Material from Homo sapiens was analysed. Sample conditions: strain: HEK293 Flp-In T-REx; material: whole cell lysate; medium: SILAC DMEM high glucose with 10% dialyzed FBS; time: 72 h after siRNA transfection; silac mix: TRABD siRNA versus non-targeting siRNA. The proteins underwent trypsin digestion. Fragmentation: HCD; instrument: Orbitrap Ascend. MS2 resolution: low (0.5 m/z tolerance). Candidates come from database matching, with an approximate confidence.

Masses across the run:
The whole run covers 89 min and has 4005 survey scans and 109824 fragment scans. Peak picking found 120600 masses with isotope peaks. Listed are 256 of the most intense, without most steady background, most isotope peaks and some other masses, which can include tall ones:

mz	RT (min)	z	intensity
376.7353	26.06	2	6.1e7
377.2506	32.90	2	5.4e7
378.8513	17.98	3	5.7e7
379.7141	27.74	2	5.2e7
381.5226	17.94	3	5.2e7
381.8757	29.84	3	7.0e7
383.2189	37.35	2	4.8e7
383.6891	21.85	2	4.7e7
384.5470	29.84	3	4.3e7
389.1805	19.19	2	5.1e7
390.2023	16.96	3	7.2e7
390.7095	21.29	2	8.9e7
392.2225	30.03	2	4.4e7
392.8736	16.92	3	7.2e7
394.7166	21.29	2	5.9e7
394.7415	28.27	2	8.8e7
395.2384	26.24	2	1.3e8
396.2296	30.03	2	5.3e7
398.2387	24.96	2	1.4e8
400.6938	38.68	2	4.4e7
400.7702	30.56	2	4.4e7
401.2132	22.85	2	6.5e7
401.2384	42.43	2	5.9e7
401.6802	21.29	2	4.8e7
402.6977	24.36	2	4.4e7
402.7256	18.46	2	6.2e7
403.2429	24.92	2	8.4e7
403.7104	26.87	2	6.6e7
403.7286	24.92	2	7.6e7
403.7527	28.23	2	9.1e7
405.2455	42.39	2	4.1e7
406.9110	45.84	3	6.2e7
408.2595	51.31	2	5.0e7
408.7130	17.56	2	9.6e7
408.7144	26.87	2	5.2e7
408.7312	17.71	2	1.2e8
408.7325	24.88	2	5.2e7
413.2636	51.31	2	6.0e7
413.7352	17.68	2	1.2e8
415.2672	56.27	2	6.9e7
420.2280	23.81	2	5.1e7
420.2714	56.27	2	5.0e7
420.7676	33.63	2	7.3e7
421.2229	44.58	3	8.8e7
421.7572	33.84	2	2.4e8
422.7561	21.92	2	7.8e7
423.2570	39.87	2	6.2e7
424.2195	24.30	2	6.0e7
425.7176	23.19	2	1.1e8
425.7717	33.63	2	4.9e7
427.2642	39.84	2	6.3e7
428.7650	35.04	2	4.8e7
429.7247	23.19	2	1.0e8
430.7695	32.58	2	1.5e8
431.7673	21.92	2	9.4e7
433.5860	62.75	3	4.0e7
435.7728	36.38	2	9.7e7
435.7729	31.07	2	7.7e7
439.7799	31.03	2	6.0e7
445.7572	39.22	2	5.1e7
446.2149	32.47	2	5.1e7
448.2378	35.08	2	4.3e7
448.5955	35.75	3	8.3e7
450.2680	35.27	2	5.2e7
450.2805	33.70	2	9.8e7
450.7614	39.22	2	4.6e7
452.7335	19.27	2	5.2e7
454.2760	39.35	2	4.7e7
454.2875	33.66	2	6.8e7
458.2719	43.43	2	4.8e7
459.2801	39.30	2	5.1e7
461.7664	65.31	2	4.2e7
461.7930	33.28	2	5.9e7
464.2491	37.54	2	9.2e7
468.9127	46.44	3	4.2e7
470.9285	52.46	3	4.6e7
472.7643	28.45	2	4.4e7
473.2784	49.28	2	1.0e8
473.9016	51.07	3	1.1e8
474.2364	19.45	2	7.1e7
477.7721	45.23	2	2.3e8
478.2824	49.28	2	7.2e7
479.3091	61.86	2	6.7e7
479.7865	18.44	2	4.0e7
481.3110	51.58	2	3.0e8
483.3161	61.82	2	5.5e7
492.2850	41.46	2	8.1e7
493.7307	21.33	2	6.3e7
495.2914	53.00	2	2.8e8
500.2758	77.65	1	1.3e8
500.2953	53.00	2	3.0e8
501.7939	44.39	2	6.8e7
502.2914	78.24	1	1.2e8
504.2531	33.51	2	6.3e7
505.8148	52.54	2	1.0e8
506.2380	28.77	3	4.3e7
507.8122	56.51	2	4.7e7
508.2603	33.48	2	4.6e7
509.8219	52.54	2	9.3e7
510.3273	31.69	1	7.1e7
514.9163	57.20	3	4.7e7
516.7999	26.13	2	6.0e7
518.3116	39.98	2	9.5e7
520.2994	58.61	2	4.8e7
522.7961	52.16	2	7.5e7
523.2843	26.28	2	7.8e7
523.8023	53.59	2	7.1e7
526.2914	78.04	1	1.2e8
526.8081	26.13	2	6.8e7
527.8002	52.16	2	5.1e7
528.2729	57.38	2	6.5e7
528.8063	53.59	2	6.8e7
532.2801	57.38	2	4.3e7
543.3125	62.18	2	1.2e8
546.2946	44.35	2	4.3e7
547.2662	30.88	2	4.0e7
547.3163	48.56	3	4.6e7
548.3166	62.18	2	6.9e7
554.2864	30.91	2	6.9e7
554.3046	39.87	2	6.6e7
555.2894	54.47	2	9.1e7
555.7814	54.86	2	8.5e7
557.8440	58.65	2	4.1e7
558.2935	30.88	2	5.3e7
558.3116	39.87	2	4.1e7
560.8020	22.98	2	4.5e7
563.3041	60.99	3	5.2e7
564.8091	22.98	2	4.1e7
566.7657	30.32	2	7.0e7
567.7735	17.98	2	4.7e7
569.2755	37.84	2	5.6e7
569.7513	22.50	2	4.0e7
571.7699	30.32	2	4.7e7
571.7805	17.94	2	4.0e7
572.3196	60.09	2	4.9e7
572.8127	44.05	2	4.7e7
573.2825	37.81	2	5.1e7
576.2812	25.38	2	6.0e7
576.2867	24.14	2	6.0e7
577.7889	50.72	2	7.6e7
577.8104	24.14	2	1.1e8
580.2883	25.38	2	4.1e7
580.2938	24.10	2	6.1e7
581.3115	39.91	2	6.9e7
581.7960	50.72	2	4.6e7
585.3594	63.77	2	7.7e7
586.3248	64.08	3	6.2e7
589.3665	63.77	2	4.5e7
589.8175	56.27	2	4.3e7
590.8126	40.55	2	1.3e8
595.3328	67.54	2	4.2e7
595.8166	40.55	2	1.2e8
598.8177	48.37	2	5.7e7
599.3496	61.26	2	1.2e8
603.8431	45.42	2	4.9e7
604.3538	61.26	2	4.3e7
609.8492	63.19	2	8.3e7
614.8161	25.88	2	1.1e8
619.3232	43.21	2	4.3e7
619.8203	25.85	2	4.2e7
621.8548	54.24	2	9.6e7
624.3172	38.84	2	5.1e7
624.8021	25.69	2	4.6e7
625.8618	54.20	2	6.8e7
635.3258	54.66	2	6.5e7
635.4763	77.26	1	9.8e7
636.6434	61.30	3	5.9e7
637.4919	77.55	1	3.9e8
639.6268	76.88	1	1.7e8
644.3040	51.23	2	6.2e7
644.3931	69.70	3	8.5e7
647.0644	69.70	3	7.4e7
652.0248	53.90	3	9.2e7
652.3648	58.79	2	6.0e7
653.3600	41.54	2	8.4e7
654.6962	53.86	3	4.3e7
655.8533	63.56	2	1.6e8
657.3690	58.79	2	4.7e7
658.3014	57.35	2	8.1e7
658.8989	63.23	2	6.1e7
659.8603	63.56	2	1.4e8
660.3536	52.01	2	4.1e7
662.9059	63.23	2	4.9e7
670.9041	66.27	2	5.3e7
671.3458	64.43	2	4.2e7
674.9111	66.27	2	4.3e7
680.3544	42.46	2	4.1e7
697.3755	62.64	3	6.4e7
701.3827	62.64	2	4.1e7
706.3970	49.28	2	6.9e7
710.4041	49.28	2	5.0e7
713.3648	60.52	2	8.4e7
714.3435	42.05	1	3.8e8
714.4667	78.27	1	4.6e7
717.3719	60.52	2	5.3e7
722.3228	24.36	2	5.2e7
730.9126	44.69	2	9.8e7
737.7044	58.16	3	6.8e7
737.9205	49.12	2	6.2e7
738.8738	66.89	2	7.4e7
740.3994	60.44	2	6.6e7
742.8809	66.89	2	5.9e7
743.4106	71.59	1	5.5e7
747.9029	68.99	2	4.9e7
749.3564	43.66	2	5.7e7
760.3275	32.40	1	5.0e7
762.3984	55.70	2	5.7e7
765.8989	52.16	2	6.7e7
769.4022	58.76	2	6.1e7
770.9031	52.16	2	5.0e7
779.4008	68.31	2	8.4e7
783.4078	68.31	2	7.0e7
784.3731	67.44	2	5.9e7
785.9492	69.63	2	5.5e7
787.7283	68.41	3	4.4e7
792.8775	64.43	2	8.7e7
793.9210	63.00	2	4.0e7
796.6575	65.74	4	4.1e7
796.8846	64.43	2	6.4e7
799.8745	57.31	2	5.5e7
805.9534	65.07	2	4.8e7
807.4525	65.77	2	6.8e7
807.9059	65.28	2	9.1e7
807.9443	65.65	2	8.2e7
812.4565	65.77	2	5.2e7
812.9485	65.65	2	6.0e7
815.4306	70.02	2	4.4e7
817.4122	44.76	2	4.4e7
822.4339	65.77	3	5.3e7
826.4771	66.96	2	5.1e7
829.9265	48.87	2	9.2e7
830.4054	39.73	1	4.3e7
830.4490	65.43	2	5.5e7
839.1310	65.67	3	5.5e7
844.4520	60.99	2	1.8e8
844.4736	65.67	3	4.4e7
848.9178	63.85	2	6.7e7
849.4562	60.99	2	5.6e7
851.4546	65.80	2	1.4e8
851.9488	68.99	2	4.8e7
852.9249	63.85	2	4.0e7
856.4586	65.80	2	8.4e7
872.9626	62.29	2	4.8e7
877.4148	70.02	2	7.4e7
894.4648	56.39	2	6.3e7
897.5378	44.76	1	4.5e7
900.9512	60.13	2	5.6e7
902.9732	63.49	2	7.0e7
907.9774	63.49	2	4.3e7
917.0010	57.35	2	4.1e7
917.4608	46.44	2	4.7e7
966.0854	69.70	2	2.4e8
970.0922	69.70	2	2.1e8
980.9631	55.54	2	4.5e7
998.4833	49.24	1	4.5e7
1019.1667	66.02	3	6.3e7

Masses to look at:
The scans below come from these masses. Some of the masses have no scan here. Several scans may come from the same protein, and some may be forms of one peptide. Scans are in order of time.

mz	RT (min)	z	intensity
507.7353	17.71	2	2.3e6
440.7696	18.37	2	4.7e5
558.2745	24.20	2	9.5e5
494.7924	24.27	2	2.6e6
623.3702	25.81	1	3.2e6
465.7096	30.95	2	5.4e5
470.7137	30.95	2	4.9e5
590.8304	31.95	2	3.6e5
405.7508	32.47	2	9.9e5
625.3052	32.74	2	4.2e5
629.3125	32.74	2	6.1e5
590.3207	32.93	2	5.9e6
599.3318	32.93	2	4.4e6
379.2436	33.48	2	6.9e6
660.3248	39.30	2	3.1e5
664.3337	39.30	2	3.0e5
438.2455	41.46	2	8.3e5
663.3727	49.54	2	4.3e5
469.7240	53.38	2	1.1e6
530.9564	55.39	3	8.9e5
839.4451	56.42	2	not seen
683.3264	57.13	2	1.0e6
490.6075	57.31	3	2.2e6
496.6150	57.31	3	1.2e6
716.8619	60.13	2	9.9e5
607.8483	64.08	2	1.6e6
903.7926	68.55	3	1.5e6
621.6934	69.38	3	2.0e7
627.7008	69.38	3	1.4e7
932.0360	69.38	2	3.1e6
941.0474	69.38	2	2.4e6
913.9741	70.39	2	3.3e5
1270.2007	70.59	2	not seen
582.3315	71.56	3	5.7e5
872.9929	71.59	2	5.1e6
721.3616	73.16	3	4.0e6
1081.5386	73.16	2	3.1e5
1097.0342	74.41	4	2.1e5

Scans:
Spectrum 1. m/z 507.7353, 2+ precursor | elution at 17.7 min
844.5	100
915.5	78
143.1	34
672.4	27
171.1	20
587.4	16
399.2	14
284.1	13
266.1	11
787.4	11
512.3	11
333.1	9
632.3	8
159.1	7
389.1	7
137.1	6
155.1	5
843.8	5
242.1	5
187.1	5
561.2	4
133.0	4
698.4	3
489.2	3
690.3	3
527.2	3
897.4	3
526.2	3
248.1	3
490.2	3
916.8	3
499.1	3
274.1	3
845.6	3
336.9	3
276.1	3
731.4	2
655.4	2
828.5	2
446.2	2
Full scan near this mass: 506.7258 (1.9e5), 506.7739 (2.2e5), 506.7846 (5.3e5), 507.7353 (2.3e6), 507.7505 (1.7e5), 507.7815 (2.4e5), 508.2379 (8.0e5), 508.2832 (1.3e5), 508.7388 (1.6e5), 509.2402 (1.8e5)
Potential peptides: {"VAGDC(+57.02)LDEK(+8.01)": "almost certain"}
Protein: Leucine-rich repeat-containing protein 59 (LRRC59, Q96AG4)
What each peak is: 155.1 = y1 | 284.1 = y2 | 399.2 = y3 | 512.3 = y4 | 672.4 = y5 | 336.9 = y5^2 | 787.4 = y6 | 844.5 = y7 | 915.5 = y8 | 171.1 = b2 | 731.4 = b7 | 137.1 = y1-18 | 266.1 = y2-18 | 655.4 = y5-17 | 897.4 = y8-18 | 143.1 = a2 | 845.6 = y7 isotope

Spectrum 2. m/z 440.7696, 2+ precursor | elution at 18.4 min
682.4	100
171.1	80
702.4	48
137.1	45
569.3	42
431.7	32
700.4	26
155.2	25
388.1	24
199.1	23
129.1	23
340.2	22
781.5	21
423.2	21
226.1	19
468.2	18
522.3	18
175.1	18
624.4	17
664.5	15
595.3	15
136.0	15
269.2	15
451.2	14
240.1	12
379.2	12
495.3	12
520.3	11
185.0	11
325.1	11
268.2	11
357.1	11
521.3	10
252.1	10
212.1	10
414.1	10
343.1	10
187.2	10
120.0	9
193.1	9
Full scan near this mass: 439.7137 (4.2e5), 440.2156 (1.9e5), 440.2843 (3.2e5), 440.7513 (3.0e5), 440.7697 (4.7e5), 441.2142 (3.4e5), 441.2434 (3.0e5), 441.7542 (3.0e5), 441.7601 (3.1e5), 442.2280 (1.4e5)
Potential peptides: {"VVLTQANK(+8.01)": "almost certain"}
Protein: Protein transport protein Sec31A (SEC31A, O94979)
What each peak is: 155.2 = y1 | 269.2 = y2 | 340.2 = y3 | 468.2 = y4 | 569.3 = y5 | 682.4 = y6 | 781.5 = y7 | 199.1 = b2 | 137.1 = y1-18 | 252.1 = y2-17 | 451.2 = y4-17 | 595.3 = b6-17 | 171.1 = a2 | 431.7 = prec-18^2

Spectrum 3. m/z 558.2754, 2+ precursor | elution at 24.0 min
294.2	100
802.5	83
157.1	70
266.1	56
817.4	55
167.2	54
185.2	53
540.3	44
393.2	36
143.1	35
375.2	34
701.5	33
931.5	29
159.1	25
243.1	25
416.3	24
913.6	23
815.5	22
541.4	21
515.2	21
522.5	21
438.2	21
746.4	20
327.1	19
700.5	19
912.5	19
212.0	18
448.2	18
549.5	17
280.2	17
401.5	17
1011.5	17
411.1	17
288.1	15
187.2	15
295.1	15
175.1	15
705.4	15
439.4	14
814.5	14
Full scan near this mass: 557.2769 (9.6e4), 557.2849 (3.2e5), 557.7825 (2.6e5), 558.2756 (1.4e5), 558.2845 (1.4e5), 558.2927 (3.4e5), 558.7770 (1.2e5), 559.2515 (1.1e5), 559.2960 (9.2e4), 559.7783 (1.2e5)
Potential peptides: {"AIEPNDYTGK(+8.01)": "almost certain"}
Protein: Gamma-glutamylcyclotransferase (GGCT, O75223)
What each peak is: 212.0 = y2 | 705.4 = y6 | 802.5 = y7 | 931.5 = y8 | 185.2 = b2 | 411.1 = b4 | 167.2 = b2-18 | 393.2 = b4-18 | 157.1 = a2 | 549.5 = prec-18^2

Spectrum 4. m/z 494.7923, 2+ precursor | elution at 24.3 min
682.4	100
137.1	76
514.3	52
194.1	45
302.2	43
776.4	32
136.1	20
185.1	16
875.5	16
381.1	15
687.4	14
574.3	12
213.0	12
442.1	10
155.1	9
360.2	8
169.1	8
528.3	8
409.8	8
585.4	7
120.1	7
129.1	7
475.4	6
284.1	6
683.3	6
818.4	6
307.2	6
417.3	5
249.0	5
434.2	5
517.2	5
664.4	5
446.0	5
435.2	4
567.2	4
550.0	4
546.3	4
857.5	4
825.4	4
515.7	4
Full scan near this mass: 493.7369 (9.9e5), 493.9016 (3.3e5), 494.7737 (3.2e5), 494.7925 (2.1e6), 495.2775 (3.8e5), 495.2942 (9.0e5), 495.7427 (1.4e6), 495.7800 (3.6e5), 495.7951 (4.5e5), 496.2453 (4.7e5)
Potential peptides: {"IGK(+8.01)PAPDFK(+8.01)": "almost certain"}
Protein: Peroxiredoxin-2 (PRDX2, P32119)
What each peak is: 155.1 = y1 | 302.2 = y2 | 417.3 = y3 | 514.3 = y4 | 585.4 = y5 | 682.4 = y6 | 818.4 = y7 | 409.8 = y7^2 | 875.5 = y8 | 307.2 = b3 | 475.4 = b5 | 687.4 = b7 | 137.1 = y1-18 | 664.4 = y6-18 | 857.5 = y8-18 | 120.1 = imm. F | 683.3 = y6 isotope

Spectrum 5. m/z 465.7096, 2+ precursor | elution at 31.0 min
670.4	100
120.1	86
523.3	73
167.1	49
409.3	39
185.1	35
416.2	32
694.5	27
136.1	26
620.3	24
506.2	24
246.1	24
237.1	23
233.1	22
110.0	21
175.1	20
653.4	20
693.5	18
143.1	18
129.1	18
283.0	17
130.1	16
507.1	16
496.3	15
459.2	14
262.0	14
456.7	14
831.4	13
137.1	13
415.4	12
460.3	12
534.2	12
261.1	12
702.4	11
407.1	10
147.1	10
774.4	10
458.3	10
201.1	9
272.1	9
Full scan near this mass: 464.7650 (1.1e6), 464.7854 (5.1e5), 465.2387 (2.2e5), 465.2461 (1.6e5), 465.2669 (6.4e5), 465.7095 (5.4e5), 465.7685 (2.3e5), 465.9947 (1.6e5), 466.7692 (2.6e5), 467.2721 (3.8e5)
Potential peptides: {"EMFNYAR": "almost certain"}
Protein: 26S proteasome regulatory subunit 10B (PSMC6, P62333)
What each peak is: 175.1 = y1 | 246.1 = y2 | 409.3 = y3 | 523.3 = y4 | 670.4 = y5 | 261.1 = b2 | 506.2 = y4-17 | 653.4 = y5-17 | 233.1 = a2 | 456.7 = prec-18^2 | 120.1 = imm. F | 136.1 = imm. Y

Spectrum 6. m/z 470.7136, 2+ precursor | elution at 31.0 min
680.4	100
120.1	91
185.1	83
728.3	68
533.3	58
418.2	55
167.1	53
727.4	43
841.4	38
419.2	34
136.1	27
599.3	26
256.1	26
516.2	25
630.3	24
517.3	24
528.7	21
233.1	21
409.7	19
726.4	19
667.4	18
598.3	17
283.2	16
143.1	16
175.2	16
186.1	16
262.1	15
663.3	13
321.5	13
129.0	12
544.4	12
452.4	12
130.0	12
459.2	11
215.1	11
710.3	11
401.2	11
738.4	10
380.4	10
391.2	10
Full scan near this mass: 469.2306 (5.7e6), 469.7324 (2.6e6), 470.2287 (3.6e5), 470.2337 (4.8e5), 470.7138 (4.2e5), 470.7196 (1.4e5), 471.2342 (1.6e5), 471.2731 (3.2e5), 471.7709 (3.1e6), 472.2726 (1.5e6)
Relative to scan 5, this peptide measures about 10.01 Da heavier. Shifted by that mass: scan 5's y1 to 185.1, y2 to 256.1, y4 to 533.3, y5 to 680.4.
Potential peptides: {"EMFNYAR(+10.01)": "almost certain"}
Protein: 26S proteasome regulatory subunit 10B (PSMC6, P62333)
What each peak is: 185.1 = y1 | 256.1 = y2 | 533.3 = y4 | 680.4 = y5 | 167.1 = y1-18 | 401.2 = y3-18 | 516.2 = y4-17 | 663.3 = y5-17 | 233.1 = a2 | 120.1 = imm. F | 136.1 = imm. Y

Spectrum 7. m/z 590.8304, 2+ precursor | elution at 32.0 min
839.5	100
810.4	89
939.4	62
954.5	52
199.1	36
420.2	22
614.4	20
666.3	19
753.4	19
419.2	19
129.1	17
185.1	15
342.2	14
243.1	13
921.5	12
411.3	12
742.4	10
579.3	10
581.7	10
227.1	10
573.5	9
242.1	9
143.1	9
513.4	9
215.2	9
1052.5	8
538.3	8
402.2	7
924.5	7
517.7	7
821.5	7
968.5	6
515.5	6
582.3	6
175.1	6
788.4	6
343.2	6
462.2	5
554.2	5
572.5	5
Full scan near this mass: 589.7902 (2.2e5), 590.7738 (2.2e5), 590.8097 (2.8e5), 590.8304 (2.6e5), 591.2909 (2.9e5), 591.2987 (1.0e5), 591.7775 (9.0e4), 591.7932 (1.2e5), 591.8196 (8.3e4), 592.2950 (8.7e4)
Potential peptides: {"LIDPQTQVTR(+10.01)": "almost certain"}
Protein: DCC-interacting protein 13-alpha (APPL1, Q9UKG1)
What each peak is: 185.1 = y1 | 513.4 = y4 | 614.4 = y5 | 742.4 = y6 | 839.5 = y7 | 420.2 = y7^2 | 954.5 = y8 | 227.1 = b2 | 342.2 = b3 | 821.5 = y7-18 | 199.1 = a2 | 411.3 = a4 | 968.5 = a9 | 581.7 = prec-18^2

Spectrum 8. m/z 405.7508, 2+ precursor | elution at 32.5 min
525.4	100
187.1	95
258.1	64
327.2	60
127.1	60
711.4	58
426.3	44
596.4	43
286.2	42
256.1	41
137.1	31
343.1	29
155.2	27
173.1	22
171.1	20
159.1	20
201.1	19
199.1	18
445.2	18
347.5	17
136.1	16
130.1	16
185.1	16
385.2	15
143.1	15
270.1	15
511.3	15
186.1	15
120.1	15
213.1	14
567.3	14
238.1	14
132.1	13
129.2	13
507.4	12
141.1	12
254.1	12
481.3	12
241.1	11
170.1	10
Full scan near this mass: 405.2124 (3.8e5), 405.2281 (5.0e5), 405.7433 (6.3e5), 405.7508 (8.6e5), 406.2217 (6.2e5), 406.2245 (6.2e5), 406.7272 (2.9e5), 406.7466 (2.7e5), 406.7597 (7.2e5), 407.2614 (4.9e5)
Potential peptides: {"VWVVATK(+8.01)": "almost certain"}
Protein: Platelet-activating factor acetylhydrolase IB subunit beta (PAFAH1B1, P43034)
What each peak is: 155.2 = y1 | 256.1 = y2 | 327.2 = y3 | 426.3 = y4 | 525.4 = y5 | 711.4 = y6 | 286.2 = b2 | 385.2 = b3 | 137.1 = y1-18 | 238.1 = y2-18 | 507.4 = y5-18 | 258.1 = a2 | 159.1 = imm. W

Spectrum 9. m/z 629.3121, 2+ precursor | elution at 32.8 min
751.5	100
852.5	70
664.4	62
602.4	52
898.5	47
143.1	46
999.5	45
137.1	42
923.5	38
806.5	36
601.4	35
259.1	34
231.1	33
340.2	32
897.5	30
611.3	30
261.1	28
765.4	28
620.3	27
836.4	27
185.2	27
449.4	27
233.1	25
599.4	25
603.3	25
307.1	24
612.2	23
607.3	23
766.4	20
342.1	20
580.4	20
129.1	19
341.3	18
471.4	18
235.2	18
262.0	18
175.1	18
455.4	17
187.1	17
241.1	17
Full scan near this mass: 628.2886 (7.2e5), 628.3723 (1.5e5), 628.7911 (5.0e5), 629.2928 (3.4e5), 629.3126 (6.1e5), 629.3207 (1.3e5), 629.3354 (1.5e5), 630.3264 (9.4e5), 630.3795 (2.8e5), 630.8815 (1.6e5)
Potential peptides: {"EEFTSGGPLGQK(+8.01)": "almost certain"}
Protein: Platelet-activating factor acetylhydrolase IB subunit beta (PAFAH1B1, P43034)
What each peak is: 340.2 = y3 | 607.3 = y6 | 664.4 = y7 | 751.5 = y8 | 852.5 = y9 | 999.5 = y10 | 259.1 = b2 | 137.1 = y1-18 | 241.1 = b2-18 | 231.1 = a2 | 620.3 = prec-18^2

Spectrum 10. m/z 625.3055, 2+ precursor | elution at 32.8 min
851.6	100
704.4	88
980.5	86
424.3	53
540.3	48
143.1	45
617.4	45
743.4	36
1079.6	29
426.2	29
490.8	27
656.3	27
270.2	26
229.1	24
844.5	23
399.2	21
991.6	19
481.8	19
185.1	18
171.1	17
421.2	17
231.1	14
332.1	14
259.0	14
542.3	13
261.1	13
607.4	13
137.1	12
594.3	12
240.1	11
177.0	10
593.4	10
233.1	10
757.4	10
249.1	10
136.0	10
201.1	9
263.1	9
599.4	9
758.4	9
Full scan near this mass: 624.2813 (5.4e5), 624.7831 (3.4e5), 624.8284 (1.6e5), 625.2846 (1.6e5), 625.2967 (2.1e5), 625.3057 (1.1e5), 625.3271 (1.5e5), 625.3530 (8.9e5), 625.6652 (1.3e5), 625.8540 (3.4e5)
Relative to scan 9, the neutral mass is about 8.01 Da lighter. Recurring here: scan 9's b2. Moved by the same mass: scan 9's y3 to 332.1, y6 to 599.4, y7 to 656.3, y8 to 743.4, y9 to 844.5.
Potential peptides: {"EEFTSGGPLGQK": "highly likely"}
Protein: Platelet-activating factor acetylhydrolase IB subunit beta (PAFAH1B1, P43034)
What each peak is: 332.1 = y3 | 542.3 = y5 | 599.4 = y6 | 656.3 = y7 | 743.4 = y8 | 844.5 = y9 | 991.6 = y10 | 259.0 = b2 | 594.3 = b5 | 231.1 = a2

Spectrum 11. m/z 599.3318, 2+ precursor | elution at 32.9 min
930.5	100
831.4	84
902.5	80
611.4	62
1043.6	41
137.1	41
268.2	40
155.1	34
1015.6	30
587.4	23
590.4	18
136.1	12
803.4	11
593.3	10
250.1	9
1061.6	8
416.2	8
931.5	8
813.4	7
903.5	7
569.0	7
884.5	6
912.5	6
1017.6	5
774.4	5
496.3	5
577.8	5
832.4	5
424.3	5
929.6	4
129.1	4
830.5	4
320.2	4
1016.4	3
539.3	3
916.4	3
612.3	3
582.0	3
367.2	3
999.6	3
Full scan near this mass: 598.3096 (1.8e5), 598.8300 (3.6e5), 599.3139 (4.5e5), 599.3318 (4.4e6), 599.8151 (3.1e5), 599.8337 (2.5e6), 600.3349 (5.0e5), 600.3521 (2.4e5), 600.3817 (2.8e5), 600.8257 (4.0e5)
Potential peptides: {"R(+10.01)LSEDYGVLK(+8.01)": "almost certain"}
Protein: Peroxiredoxin-2 (PRDX2, P32119)
What each peak is: 155.1 = y1 | 268.2 = y2 | 424.3 = y4 | 587.4 = y5 | 831.4 = y7 | 496.3 = b4 | 611.4 = b5 | 774.4 = b6 | 930.5 = b8 | 1043.6 = b9 | 137.1 = y1-18 | 250.1 = y2-18 | 593.3 = b5-18 | 912.5 = b8-18 | 803.4 = a7 | 1015.6 = a9 | 416.2 = y7^2 or b7^2 | 590.4 = prec-18^2 | 136.1 = imm. Y | 612.3 = b5 isotope | 832.4 = y7 isotope | 931.5 = b8 isotope

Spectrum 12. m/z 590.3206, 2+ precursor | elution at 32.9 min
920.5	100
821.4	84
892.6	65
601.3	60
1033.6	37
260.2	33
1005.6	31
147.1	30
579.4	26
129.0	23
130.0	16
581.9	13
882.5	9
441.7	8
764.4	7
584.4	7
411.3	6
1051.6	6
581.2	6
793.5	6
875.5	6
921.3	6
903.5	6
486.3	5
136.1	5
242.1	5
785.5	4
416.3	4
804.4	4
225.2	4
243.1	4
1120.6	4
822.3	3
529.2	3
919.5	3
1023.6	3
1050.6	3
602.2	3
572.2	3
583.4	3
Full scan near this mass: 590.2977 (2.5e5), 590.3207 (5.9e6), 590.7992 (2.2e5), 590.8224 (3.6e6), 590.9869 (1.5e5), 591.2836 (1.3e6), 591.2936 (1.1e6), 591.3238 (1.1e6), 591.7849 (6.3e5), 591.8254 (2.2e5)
Potential peptides: {"RLSEDYGVLK": "almost certain"}
Protein: Peroxiredoxin-2 (PRDX2, P32119)
What each peak is: 147.1 = y1 | 260.2 = y2 | 416.3 = y4 | 579.4 = y5 | 1023.6 = y9 | 486.3 = b4 | 601.3 = b5 | 764.4 = b6 | 821.4 = b7 | 411.3 = b7^2 | 920.5 = b8 | 1033.6 = b9 | 583.4 = b5-18 | 584.4 = b5-17 | 804.4 = b7-17 | 903.5 = b8-17 | 793.5 = a7 | 129.0 = a1 or y1-18 | 136.1 = imm. Y | 602.2 = b5 isotope | 822.3 = b7 isotope | 921.3 = b8 isotope

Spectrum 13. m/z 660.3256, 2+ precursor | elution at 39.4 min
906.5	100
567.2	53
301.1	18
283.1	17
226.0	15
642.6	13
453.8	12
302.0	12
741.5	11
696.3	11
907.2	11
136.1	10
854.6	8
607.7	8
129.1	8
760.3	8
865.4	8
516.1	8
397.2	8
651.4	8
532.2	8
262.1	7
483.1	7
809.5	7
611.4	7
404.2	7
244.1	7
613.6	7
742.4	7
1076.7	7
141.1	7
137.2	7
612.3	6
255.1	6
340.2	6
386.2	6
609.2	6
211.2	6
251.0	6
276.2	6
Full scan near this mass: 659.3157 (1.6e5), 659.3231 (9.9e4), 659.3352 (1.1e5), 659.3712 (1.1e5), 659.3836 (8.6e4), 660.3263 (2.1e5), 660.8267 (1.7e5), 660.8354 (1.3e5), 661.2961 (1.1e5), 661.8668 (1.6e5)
Potential peptides: {"ENGLPLEYQEK": "almost certain"}
Protein: Gamma-glutamylcyclotransferase (GGCT, O75223)
What each peak is: 276.2 = y2 | 404.2 = y3 | 567.2 = y4 | 696.3 = y5 | 809.5 = y6 | 906.5 = y7 | 453.8 = y7^2 | 1076.7 = y9 | 244.1 = b2 | 301.1 = b3 | 129.1 = y1-18 | 226.0 = b2-18 | 283.1 = b3-18 | 397.2 = b4-17 | 651.4 = prec-18^2 | 136.1 = imm. Y

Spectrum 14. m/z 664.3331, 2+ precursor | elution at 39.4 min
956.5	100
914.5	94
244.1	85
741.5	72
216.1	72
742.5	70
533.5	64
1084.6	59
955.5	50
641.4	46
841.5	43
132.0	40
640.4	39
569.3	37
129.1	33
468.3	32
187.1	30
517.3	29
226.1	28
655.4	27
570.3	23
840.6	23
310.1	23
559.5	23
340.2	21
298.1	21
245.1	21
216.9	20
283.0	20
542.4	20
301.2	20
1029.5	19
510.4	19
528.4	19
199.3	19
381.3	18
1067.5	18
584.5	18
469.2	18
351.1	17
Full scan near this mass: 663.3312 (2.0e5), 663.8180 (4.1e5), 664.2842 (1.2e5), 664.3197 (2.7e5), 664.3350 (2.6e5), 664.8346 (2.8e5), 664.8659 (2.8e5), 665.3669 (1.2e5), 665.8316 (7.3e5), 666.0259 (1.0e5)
Potential peptides: unidentified

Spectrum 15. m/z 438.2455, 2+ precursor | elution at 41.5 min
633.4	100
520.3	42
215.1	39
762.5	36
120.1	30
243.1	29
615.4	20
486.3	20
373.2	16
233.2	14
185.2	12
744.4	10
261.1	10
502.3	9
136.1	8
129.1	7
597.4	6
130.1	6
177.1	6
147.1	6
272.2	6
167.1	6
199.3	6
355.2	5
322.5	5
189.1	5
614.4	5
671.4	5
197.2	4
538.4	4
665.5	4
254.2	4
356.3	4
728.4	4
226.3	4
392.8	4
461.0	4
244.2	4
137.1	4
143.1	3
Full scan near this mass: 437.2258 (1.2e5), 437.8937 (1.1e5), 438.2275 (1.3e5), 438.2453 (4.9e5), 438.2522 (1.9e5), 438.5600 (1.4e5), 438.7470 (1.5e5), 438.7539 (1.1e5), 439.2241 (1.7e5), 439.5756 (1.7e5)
Potential peptides: {"LELFTSR(+10.01)": "almost certain"}
Protein: Cohesin subunit SA-2 (STAG2, Q8N3U4) (or a close relative)
What each peak is: 185.2 = y1 | 272.2 = y2 | 373.2 = y3 | 520.3 = y4 | 261.1 = y4^2 | 633.4 = y5 | 762.5 = y6 | 243.1 = b2 | 167.1 = y1-18 | 254.2 = y2-18 | 355.2 = y3-18 | 502.3 = y4-18 | 615.4 = y5-18 | 744.4 = y6-18 | 486.3 = b4-17 | 215.1 = a2 | 120.1 = imm. F

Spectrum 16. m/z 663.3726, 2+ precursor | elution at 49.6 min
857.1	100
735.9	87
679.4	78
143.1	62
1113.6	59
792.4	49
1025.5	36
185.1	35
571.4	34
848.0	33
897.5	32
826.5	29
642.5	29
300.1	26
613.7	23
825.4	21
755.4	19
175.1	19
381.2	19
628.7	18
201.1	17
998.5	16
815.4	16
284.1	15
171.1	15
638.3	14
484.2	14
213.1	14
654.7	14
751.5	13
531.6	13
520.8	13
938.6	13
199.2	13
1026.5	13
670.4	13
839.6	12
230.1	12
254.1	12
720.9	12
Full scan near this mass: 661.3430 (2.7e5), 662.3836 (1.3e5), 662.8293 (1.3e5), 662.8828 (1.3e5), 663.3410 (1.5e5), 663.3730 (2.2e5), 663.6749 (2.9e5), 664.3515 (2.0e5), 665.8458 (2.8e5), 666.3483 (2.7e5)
Potential peptides: {"VLSEAAISASLEK(+8.01)": "almost certain"}
Protein: Fatty acid CoA ligase Acsl3 (ACSL3, O95573)
What each peak is: 284.1 = y2 | 484.2 = y4 | 642.5 = y6 | 755.4 = y7 | 826.5 = y8 | 897.5 = y9 | 1026.5 = y10 | 1113.6 = y11 | 213.1 = b2 | 300.1 = b3 | 571.4 = b6 | 185.1 = a2 | 654.7 = prec-18^2

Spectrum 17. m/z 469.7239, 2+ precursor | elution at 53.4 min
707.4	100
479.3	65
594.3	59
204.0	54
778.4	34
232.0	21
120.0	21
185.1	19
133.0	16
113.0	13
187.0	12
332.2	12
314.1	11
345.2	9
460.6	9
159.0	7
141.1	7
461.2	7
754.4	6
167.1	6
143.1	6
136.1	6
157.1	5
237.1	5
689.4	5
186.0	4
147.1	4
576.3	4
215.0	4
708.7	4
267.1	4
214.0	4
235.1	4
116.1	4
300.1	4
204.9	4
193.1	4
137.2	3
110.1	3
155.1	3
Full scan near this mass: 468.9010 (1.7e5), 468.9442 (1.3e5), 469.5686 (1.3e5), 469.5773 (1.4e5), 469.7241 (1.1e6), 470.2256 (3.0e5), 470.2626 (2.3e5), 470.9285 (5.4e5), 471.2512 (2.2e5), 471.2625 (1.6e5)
Potential peptides: {"C(+57.02)ALDFFR(+10.01)": "almost certain"}
Protein: NADH dehydrogenase [ubiquinone] 1 alpha subcomplex subunit 8 (NDUFA8, P51970)
What each peak is: 185.1 = y1 | 332.2 = y2 | 479.3 = y3 | 594.3 = y4 | 707.4 = y5 | 778.4 = y6 | 232.0 = b2 | 345.2 = b3 | 754.4 = b6 | 167.1 = y1-18 | 576.3 = y4-18 | 689.4 = y5-18 | 133.0 = a1 | 204.0 = a2 | 460.6 = prec-18^2 | 120.0 = imm. F

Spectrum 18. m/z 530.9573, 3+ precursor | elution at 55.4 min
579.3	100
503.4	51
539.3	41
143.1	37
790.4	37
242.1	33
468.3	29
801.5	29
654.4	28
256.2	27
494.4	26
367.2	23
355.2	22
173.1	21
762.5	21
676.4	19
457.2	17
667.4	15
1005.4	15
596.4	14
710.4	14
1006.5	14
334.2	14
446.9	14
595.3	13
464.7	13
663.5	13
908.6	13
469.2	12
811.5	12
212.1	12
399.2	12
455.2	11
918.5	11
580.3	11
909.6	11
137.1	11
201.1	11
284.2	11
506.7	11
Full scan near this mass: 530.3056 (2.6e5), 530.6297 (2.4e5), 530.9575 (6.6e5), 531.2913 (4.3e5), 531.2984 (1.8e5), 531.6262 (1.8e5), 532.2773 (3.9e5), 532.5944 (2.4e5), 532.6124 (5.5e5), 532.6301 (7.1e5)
Potential peptides: {"SLR(+10.01)PDPNFDALISK(+8.01)": "almost certain"}
Protein: E3 ubiquitin-protein ligase RING1 (RING1, Q06587) (or a close relative)
What each peak is: 242.1 = y2 | 355.2 = y3 | 468.3 = y4 | 539.3 = y5 | 654.4 = y6 | 801.5 = y7 | 506.7 = y9^2 | 201.1 = b2 | 367.2 = b3 | 579.3 = b5 | 676.4 = b6 | 790.4 = b7 | 137.1 = y1-18 | 173.1 = a2 | 580.3 = b5 isotope

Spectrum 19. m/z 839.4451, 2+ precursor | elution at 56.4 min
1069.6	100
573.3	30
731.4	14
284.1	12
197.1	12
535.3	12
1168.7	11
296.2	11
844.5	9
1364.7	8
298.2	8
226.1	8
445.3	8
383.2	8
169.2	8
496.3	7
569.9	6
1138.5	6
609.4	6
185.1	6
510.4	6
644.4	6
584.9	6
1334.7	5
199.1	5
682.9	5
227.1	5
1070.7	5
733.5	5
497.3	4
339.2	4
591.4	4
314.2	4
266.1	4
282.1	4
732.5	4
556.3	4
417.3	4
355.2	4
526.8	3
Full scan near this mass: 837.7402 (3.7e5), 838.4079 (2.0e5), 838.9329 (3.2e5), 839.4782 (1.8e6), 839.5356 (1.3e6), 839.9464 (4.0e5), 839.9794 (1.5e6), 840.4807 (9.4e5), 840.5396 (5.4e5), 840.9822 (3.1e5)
Potential peptides: {"VMIPVPAGVEDGQTVR(+10.01)": "more likely than not"}
Protein: DnaJ homolog subfamily A member 3, mitochondrial (DNAJA3, Q96EY1), if the peptide is right
What each peak is: 185.1 = y1 | 284.1 = y2 | 1138.5 = y11 | 569.9 = y11^2 | 1334.7 = y13 | 266.1 = y2-18 | 496.3 = y4-17 | 609.4 = a6

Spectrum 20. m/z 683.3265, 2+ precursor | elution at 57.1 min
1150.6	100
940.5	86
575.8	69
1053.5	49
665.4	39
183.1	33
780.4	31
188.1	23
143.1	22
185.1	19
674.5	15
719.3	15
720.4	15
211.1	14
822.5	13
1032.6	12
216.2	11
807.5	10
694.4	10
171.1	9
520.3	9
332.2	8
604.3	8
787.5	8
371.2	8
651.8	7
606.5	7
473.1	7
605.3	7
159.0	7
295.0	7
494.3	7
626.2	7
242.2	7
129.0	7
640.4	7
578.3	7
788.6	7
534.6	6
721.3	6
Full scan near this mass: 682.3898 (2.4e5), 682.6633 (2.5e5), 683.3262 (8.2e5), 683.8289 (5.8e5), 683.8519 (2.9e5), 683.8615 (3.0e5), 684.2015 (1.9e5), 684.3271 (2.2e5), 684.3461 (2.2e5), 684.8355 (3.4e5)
Potential peptides: {"NTPLC(+57.02)DSFVFR(+10.01)": "almost certain"}
Protein: Fatty acid CoA ligase Acsl3 (ACSL3, O95573)
What each peak is: 185.1 = y1 | 332.2 = y2 | 578.3 = y4 | 665.4 = y5 | 780.4 = y6 | 940.5 = y7 | 1053.5 = y8 | 1150.6 = y9 | 575.8 = y9^2 | 626.2 = y10^2 | 216.2 = b2 | 295.0 = b3-18 | 188.1 = a2 | 674.5 = prec-18^2

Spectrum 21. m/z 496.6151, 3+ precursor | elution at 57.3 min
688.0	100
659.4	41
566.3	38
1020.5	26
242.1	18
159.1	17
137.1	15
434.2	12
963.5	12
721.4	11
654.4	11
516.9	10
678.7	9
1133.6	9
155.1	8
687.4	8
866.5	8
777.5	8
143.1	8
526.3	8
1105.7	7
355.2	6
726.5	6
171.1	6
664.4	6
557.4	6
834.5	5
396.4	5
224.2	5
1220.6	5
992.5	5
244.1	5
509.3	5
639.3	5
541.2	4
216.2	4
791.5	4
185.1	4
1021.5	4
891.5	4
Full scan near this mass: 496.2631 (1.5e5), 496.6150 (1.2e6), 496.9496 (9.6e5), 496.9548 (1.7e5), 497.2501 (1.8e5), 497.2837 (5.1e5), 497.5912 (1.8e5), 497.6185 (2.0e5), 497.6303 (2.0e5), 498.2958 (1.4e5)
Potential peptides: {"LGWVR(+10.01)PDLGELSK(+8.01)": "almost certain"}
Protein: NADH dehydrogenase [ubiquinone] 1 alpha subcomplex subunit 8 (NDUFA8, P51970)
What each peak is: 155.1 = y1 | 242.1 = y2 | 355.2 = y3 | 541.2 = y5 | 654.4 = y6 | 866.5 = y8 | 516.9 = y9^2 | 566.3 = y10^2 | 659.4 = y11^2 | 688.0 = y12^2 | 171.1 = b2 | 834.5 = b7 | 1133.6 = b10 | 137.1 = y1-18 | 224.2 = y2-18 | 557.4 = y10-18^2 | 143.1 = a2 | 434.2 = y8^2 or y11-18^3 | 159.1 = imm. W

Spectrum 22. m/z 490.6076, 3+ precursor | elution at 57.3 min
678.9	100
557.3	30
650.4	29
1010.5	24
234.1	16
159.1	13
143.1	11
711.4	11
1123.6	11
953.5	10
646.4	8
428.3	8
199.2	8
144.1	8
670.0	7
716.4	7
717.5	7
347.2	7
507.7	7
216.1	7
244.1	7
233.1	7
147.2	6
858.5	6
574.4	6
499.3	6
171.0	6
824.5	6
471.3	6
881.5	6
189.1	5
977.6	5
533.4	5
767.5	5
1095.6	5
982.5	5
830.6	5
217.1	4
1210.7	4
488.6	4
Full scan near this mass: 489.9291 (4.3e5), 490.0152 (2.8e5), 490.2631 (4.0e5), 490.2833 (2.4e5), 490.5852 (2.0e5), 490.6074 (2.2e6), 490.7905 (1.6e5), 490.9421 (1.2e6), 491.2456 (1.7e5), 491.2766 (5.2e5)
Compared with scan 21, the neutral mass is about 18.02 Da lighter. Recurring here: that scan's b2. Shifted by that mass, divided by the ion's charge: scan 21's y9^2 to 507.7, y10^2 to 557.3, y11^2 to 650.4, y12^2 to 678.9.
Potential peptides: {"LGWVRPDLGELSK": "almost certain"}
Protein: NADH dehydrogenase [ubiquinone] 1 alpha subcomplex subunit 8 (NDUFA8, P51970)
What each peak is: 147.2 = y1 | 234.1 = y2 | 347.2 = y3 | 533.4 = y5 | 646.4 = y6 | 858.5 = y8 | 507.7 = y9^2 | 557.3 = y10^2 | 650.4 = y11^2 | 678.9 = y12^2 | 171.0 = b2 | 824.5 = b7 | 1123.6 = b10 | 216.1 = y2-18 | 670.0 = y12-18^2 | 143.1 = a2 | 159.1 = imm. W

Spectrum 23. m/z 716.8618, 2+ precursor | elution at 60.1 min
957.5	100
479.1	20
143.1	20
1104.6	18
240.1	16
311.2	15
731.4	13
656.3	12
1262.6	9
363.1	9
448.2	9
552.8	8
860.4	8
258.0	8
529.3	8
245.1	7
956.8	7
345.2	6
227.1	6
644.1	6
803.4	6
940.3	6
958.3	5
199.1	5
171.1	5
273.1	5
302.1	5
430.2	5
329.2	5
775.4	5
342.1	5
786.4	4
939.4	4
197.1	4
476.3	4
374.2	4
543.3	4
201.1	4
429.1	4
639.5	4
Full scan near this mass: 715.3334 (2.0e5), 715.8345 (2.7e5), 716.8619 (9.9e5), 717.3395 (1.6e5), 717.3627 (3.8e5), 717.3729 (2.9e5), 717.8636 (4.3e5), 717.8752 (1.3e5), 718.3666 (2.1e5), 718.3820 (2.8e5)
Potential peptides: {"GISAFPESDNLFK(+8.01)": "almost certain"}
Protein: Ubiquitin-conjugating enzyme E2 C (UBE2C, O00762)
What each peak is: 302.1 = y2 | 529.3 = y4 | 731.4 = y6 | 860.4 = y7 | 957.5 = y8 | 479.1 = y8^2 | 1104.6 = y9 | 552.8 = y9^2 | 1262.6 = y11 | 171.1 = b2 | 258.0 = b3 | 329.2 = b4 | 476.3 = b5 | 939.4 = y8-18 | 240.1 = b3-18 | 311.2 = b4-18 | 143.1 = a2 | 448.2 = a5

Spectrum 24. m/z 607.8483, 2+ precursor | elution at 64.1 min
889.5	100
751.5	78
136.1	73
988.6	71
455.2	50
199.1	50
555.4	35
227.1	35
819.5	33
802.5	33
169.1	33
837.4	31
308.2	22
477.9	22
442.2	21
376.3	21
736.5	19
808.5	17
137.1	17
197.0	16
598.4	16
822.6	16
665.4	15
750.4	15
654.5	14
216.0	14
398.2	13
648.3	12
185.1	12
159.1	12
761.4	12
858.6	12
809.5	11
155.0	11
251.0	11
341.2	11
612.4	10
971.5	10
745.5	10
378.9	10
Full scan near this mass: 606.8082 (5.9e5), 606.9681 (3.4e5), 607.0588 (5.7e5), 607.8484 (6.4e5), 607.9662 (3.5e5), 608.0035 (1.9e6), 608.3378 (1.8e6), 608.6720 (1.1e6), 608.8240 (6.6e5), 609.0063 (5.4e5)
Potential peptides: {"LLVSGFWGVAR(+10.01)": "almost certain"}
Protein: 7-dehydrocholesterol reductase (DHCR7, Q9UBM7)
What each peak is: 185.1 = y1 | 598.4 = y5 | 745.5 = y6 | 802.5 = y7 | 889.5 = y8 | 988.6 = y9 | 227.1 = b2 | 971.5 = y9-17 | 199.1 = a2 | 159.1 = imm. W

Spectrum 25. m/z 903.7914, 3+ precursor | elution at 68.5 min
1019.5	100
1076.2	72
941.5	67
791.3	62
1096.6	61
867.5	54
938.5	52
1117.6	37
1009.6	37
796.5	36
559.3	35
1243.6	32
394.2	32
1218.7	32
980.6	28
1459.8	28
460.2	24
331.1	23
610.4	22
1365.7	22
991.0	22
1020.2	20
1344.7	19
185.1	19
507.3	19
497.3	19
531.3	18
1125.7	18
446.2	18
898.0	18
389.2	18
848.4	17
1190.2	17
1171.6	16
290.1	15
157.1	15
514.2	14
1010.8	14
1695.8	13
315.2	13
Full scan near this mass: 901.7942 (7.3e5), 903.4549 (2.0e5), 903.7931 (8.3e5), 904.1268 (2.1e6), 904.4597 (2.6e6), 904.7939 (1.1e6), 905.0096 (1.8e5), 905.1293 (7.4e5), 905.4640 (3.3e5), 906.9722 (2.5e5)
Potential peptides: {"LGC(+57.02)EVLGVSVDSQFTHLAWINTPR(+10.01)": "almost certain"}
Protein: Peroxiredoxin-2 (PRDX2, P32119)
What each peak is: 185.1 = y1 | 497.3 = y4 | 610.4 = y5 | 796.5 = y6 | 867.5 = y7 | 980.6 = y8 | 1117.6 = y9 | 1218.7 = y10 | 1365.7 = y11 | 791.3 = y13^2 | 1695.8 = y14 | 848.4 = y14^2 | 941.5 = y16^2 | 991.0 = y17^2 | 1019.5 = y18^2 | 1076.2 = y19^2 | 1125.7 = y20^2 | 1190.2 = y21^2 | 331.1 = b3 | 460.2 = b4 | 1344.7 = b13 | 531.3 = a5 | 559.3 = b5 or y9^2

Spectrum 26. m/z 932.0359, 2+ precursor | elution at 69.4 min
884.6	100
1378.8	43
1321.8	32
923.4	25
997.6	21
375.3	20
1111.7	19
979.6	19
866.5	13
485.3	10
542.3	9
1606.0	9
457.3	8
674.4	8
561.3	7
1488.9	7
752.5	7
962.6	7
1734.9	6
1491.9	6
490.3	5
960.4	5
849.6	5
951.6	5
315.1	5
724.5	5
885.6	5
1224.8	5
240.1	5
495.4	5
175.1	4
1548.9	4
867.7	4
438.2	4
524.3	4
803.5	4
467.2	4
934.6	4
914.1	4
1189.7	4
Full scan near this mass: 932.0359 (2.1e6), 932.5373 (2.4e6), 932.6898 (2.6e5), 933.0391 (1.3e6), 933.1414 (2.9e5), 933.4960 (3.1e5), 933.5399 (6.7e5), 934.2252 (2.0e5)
Potential peptides: {"KEGGLGPLNIPLLADVTR": "almost certain"}
Protein: Peroxiredoxin-2 (PRDX2, P32119)
What each peak is: 175.1 = y1 | 375.3 = y3 | 490.3 = y4 | 561.3 = y5 | 674.4 = y6 | 884.6 = y8 | 997.6 = y9 | 1111.7 = y10 | 1224.8 = y11 | 1321.8 = y12 | 1378.8 = y13 | 1491.9 = y14 | 1548.9 = y15 | 1606.0 = y16 | 803.5 = y16^2 | 1734.9 = y17 | 315.1 = b3 | 485.3 = b5 | 542.3 = b6 | 752.5 = b8 | 866.5 = b9 | 979.6 = b10 | 1189.7 = b12 | 1488.9 = b15 | 240.1 = b2-18 | 467.2 = b5-18 | 524.3 = b6-18 | 849.6 = b9-17 | 962.6 = b10-17 | 457.3 = a5 | 724.5 = a8 | 951.6 = a10 | 923.4 = prec-18^2 | 867.7 = b9 isotope | 885.6 = y8 isotope

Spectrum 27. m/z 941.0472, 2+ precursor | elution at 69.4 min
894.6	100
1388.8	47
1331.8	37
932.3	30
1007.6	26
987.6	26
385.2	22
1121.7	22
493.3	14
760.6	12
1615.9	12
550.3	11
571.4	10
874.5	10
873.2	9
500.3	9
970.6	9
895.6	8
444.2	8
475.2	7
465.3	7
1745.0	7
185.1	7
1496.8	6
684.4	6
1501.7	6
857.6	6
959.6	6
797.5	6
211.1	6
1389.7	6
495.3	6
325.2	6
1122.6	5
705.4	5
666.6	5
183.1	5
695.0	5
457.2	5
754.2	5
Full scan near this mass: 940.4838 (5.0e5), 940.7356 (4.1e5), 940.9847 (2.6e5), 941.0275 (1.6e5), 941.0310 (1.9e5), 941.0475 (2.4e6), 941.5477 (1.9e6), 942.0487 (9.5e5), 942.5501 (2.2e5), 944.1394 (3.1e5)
Potential peptides: {"K(+8.01)EGGLGPLNIPLLADVTR(+10.01)": "almost certain"}
Protein: Peroxiredoxin-2 (PRDX2, P32119)
What each peak is: 185.1 = y1 | 385.2 = y3 | 500.3 = y4 | 571.4 = y5 | 684.4 = y6 | 797.5 = y7 | 894.6 = y8 | 1007.6 = y9 | 1121.7 = y10 | 1331.8 = y12 | 1388.8 = y13 | 695.0 = y13^2 | 1615.9 = y16 | 1745.0 = y17 | 873.2 = y17^2 | 493.3 = b5 | 550.3 = b6 | 760.6 = b8 | 874.5 = b9 | 987.6 = b10 | 1496.8 = b15 | 495.3 = y9-18^2 | 475.2 = b5-18 | 857.6 = b9-17 | 970.6 = b10-17 | 465.3 = a5 | 959.6 = a10 | 932.3 = prec-18^2 | 895.6 = y8 isotope | 1122.6 = y10 isotope | 1389.7 = y13 isotope

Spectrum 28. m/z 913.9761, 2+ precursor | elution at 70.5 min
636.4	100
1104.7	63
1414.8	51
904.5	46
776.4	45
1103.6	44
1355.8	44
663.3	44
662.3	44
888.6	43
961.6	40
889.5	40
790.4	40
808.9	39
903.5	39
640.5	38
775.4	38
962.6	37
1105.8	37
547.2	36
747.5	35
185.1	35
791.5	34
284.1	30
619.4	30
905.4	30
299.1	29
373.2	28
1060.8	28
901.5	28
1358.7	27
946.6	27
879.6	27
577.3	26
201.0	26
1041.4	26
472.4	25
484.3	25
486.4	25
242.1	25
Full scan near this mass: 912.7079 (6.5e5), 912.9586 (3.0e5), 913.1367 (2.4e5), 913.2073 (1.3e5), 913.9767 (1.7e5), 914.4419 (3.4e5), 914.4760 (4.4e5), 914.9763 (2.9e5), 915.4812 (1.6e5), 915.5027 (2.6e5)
Potential peptides: {"NIANPTAMLLSASNMLR(+10.01)": "less likely"}
Protein: Isocitrate dehydrogenase [NAD] subunit beta, mitochondrial (IDH3B, O43837), if the peptide is right
What each peak is: 185.1 = y1 | 901.5 = y8 | 1414.8 = y13 | 299.1 = b3

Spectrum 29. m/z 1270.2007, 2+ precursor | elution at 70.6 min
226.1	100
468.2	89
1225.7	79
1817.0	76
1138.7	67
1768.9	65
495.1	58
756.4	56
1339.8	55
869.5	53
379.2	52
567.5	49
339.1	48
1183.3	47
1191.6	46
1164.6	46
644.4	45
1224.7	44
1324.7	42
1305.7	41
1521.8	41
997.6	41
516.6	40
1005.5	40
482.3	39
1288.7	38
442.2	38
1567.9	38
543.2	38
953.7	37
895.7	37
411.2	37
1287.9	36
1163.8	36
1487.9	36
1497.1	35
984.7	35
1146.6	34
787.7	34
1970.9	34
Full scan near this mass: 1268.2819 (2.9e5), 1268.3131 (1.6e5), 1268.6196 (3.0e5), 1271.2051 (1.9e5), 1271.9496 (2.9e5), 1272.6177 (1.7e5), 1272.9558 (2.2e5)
Potential peptides: {"QITIIDSPSFIVSPLNSSSALALR(+10.01)": "highly likely"}
Protein: Guanine nucleotide-binding protein-like 3 (GNL3, Q9BVP2)
What each peak is: 482.3 = y4 | 1138.7 = y11 | 1225.7 = y12 | 1324.7 = y13 | 1768.9 = y17 | 1970.9 = y19

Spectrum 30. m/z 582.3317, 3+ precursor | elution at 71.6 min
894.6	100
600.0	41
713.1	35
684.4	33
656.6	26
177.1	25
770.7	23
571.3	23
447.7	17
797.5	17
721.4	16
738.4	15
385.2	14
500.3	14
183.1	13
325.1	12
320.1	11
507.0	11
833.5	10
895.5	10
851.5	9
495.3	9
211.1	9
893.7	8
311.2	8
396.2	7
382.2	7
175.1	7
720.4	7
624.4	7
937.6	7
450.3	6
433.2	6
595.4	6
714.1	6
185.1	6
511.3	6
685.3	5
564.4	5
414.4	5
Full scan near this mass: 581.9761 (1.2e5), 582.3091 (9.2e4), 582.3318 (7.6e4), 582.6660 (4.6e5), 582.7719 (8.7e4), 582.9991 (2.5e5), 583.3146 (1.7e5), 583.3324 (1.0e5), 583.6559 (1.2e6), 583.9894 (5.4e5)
Compared with scan 27, the neutral mass is about 136.11 Da lighter. The peaks in common include scan 27's y1, y3, y4, y5, y6, y7 and y8. Moved by the same mass: that scan's b6 to 414.4 (b5 here), b8 to 624.4 (b7 here), b9 to 738.4 (b8 here), b10 to 851.5 (b9 here).
Potential peptides: {"EGGLGPLNIPLLADVTR(+10.01)": "almost certain"}
Protein: Peroxiredoxin-2 (PRDX2, P32119)
What each peak is: 185.1 = y1 | 385.2 = y3 | 500.3 = y4 | 571.3 = y5 | 684.4 = y6 | 797.5 = y7 | 894.6 = y8 | 447.7 = y8^2 | 414.4 = b5 | 511.3 = b6 | 624.4 = b7 | 738.4 = b8 | 851.5 = b9 | 495.3 = y9-18^2 | 396.2 = b5-18 | 720.4 = b8-18 | 833.5 = b9-18 | 721.4 = b15-18^2 or b8-17 | 685.3 = y6 isotope | 895.5 = y8 isotope

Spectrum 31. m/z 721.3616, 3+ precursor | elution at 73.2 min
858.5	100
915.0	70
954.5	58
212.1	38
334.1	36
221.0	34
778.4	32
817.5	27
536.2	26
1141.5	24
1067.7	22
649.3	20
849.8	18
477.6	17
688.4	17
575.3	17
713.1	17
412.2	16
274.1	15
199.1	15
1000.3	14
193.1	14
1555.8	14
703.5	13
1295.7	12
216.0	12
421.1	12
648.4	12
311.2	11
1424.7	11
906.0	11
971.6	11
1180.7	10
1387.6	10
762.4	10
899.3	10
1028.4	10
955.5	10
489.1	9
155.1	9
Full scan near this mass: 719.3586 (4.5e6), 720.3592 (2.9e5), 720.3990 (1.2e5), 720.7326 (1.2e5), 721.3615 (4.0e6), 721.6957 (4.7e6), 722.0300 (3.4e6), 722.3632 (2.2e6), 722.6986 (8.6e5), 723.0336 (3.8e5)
Potential peptides: {"YGIIC(+57.02)MEDLIHEIYTVGK(+8.01)": "almost certain"}
Protein: Large ribosomal subunit protein uL30 (RPL7, P18124)
What each peak is: 155.1 = y1 | 212.1 = y2 | 311.2 = y3 | 412.2 = y4 | 575.3 = y5 | 688.4 = y6 | 817.5 = y7 | 954.5 = y8 | 1067.7 = y9 | 1180.7 = y10 | 1295.7 = y11 | 648.4 = y11^2 | 1424.7 = y12 | 713.1 = y12^2 | 1555.8 = y13 | 778.4 = y13^2 | 858.5 = y14^2 | 915.0 = y15^2 | 971.6 = y16^2 | 1000.3 = y17^2 | 221.0 = b2 | 334.1 = b3 | 906.0 = y15-18^2 | 193.1 = a2 | 955.5 = y8 isotope

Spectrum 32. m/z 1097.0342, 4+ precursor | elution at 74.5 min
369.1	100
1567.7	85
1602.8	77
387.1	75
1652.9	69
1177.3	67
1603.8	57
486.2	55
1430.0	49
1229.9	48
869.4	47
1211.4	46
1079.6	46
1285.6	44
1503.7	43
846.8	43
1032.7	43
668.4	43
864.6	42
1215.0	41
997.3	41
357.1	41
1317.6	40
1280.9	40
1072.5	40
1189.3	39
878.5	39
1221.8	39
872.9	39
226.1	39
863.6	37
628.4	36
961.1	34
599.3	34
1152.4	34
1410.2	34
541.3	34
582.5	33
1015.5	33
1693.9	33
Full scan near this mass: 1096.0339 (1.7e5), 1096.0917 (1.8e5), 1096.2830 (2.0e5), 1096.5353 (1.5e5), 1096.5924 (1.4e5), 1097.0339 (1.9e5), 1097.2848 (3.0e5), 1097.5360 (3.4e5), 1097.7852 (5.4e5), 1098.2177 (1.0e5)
Potential peptides: {"EEQVISLGPQVAEGENVFGVC(+57.02)HIFASFNDTFVHVTDLSGK(+8.01)": "highly likely"}
Protein: Small ribosomal subunit protein uS11 (RPS14, P62263)
What each peak is: 628.4 = y6 | 864.6 = y8 | 1211.4 = y11 | 1152.4 = y20^2 | 1229.9 = y22^2 | 1410.2 = y25^2 | 1503.7 = y27^2 | 1567.7 = y28^2 | 1652.9 = y30^2 | 1177.3 = y32^3 | 387.1 = b3 | 486.2 = b4 | 599.3 = b5 | 369.1 = b3-18

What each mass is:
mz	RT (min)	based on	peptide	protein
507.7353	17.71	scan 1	VAGDC(+57.02)LDEK(+8.01)	LRRC59
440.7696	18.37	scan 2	VVLTQANK(+8.01)	SEC31A
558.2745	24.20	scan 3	AIEPNDYTGK(+8.01)	GGCT
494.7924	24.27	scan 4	IGK(+8.01)PAPDFK(+8.01)	PRDX2
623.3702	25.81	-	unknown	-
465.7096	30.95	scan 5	EMFNYAR	PSMC6
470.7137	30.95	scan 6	EMFNYAR(+10.01)	PSMC6
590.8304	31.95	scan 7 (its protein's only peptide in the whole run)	LIDPQTQVTR(+10.01)	APPL1 (rests on one peptide)
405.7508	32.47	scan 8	VWVVATK(+8.01)	PAFAH1B1
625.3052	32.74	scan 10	EEFTSGGPLGQK	PAFAH1B1
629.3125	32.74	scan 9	EEFTSGGPLGQK(+8.01)	PAFAH1B1
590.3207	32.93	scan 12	RLSEDYGVLK	PRDX2
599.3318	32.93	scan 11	R(+10.01)LSEDYGVLK(+8.01)	PRDX2
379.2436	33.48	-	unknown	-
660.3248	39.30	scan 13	ENGLPLEYQEK	GGCT
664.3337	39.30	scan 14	unknown	-
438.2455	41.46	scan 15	LELFTSR(+10.01)	STAG2 (or a close relative)
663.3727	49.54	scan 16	VLSEAAISASLEK(+8.01)	ACSL3
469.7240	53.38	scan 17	C(+57.02)ALDFFR(+10.01)	NDUFA8
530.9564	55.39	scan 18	SLR(+10.01)PDPNFDALISK(+8.01)	RING1 (or a close relative)
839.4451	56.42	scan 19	VMIPVPAGVEDGQTVR(+10.01) (uncertain)	DNAJA3, if the peptide is right
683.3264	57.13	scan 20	NTPLC(+57.02)DSFVFR(+10.01)	ACSL3
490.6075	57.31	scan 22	LGWVRPDLGELSK	NDUFA8
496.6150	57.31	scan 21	LGWVR(+10.01)PDLGELSK(+8.01)	NDUFA8
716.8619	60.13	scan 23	GISAFPESDNLFK(+8.01)	UBE2C
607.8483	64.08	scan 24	LLVSGFWGVAR(+10.01)	DHCR7
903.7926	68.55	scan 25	LGC(+57.02)EVLGVSVDSQFTHLAWINTPR(+10.01)	PRDX2
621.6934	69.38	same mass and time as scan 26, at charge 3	KEGGLGPLNIPLLADVTR	PRDX2
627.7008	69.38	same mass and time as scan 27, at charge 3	K(+8.01)EGGLGPLNIPLLADVTR(+10.01)	PRDX2
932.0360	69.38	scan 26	KEGGLGPLNIPLLADVTR	PRDX2
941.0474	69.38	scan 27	K(+8.01)EGGLGPLNIPLLADVTR(+10.01)	PRDX2
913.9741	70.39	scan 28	NIANPTAMLLSASNMLR(+10.01) (only a guess)	IDH3B, if the peptide is right
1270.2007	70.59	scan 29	QITIIDSPSFIVSPLNSSSALALR(+10.01)	GNL3
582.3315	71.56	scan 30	EGGLGPLNIPLLADVTR(+10.01)	PRDX2
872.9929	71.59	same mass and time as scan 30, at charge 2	EGGLGPLNIPLLADVTR(+10.01)	PRDX2
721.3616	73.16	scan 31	YGIIC(+57.02)MEDLIHEIYTVGK(+8.01)	RPL7
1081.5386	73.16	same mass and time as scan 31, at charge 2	YGIIC(+57.02)MEDLIHEIYTVGK(+8.01)	RPL7
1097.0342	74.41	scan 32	EEQVISLGPQVAEGENVFGVC(+57.02)HIFASFNDTFVHVTDLSGK(+8.01)	RPS14

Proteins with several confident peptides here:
- Scans 3 and 13: 2 peptides of Gamma-glutamylcyclotransferase (GGCT, O75223). These scans cover residues 149-159 and 162-171 of its 188 residues.
- Scans 4, 11, 12, 25, 26, 27 and 30: 5 peptides of Peroxiredoxin-2 (PRDX2, P32119). These scans cover residues 8-16 and 68-119 of its 198 residues.
- Scans 8, 9 and 10: 2 peptides of Platelet-activating factor acetylhydrolase IB subunit beta (PAFAH1B1, P43034). These scans cover residues 77-88 and 260-266 of its 410 residues.
- Scans 16 and 20: 2 peptides of Fatty acid CoA ligase Acsl3 (ACSL3, O95573). These scans cover residues 425-435 and 661-673 of its 720 residues.
- Scans 17, 21 and 22: 2 peptides of NADH dehydrogenase [ubiquinone] 1 alpha subcomplex subunit 8 (NDUFA8, P51970). These scans cover residues 66-72 and 115-127 of its 172 residues.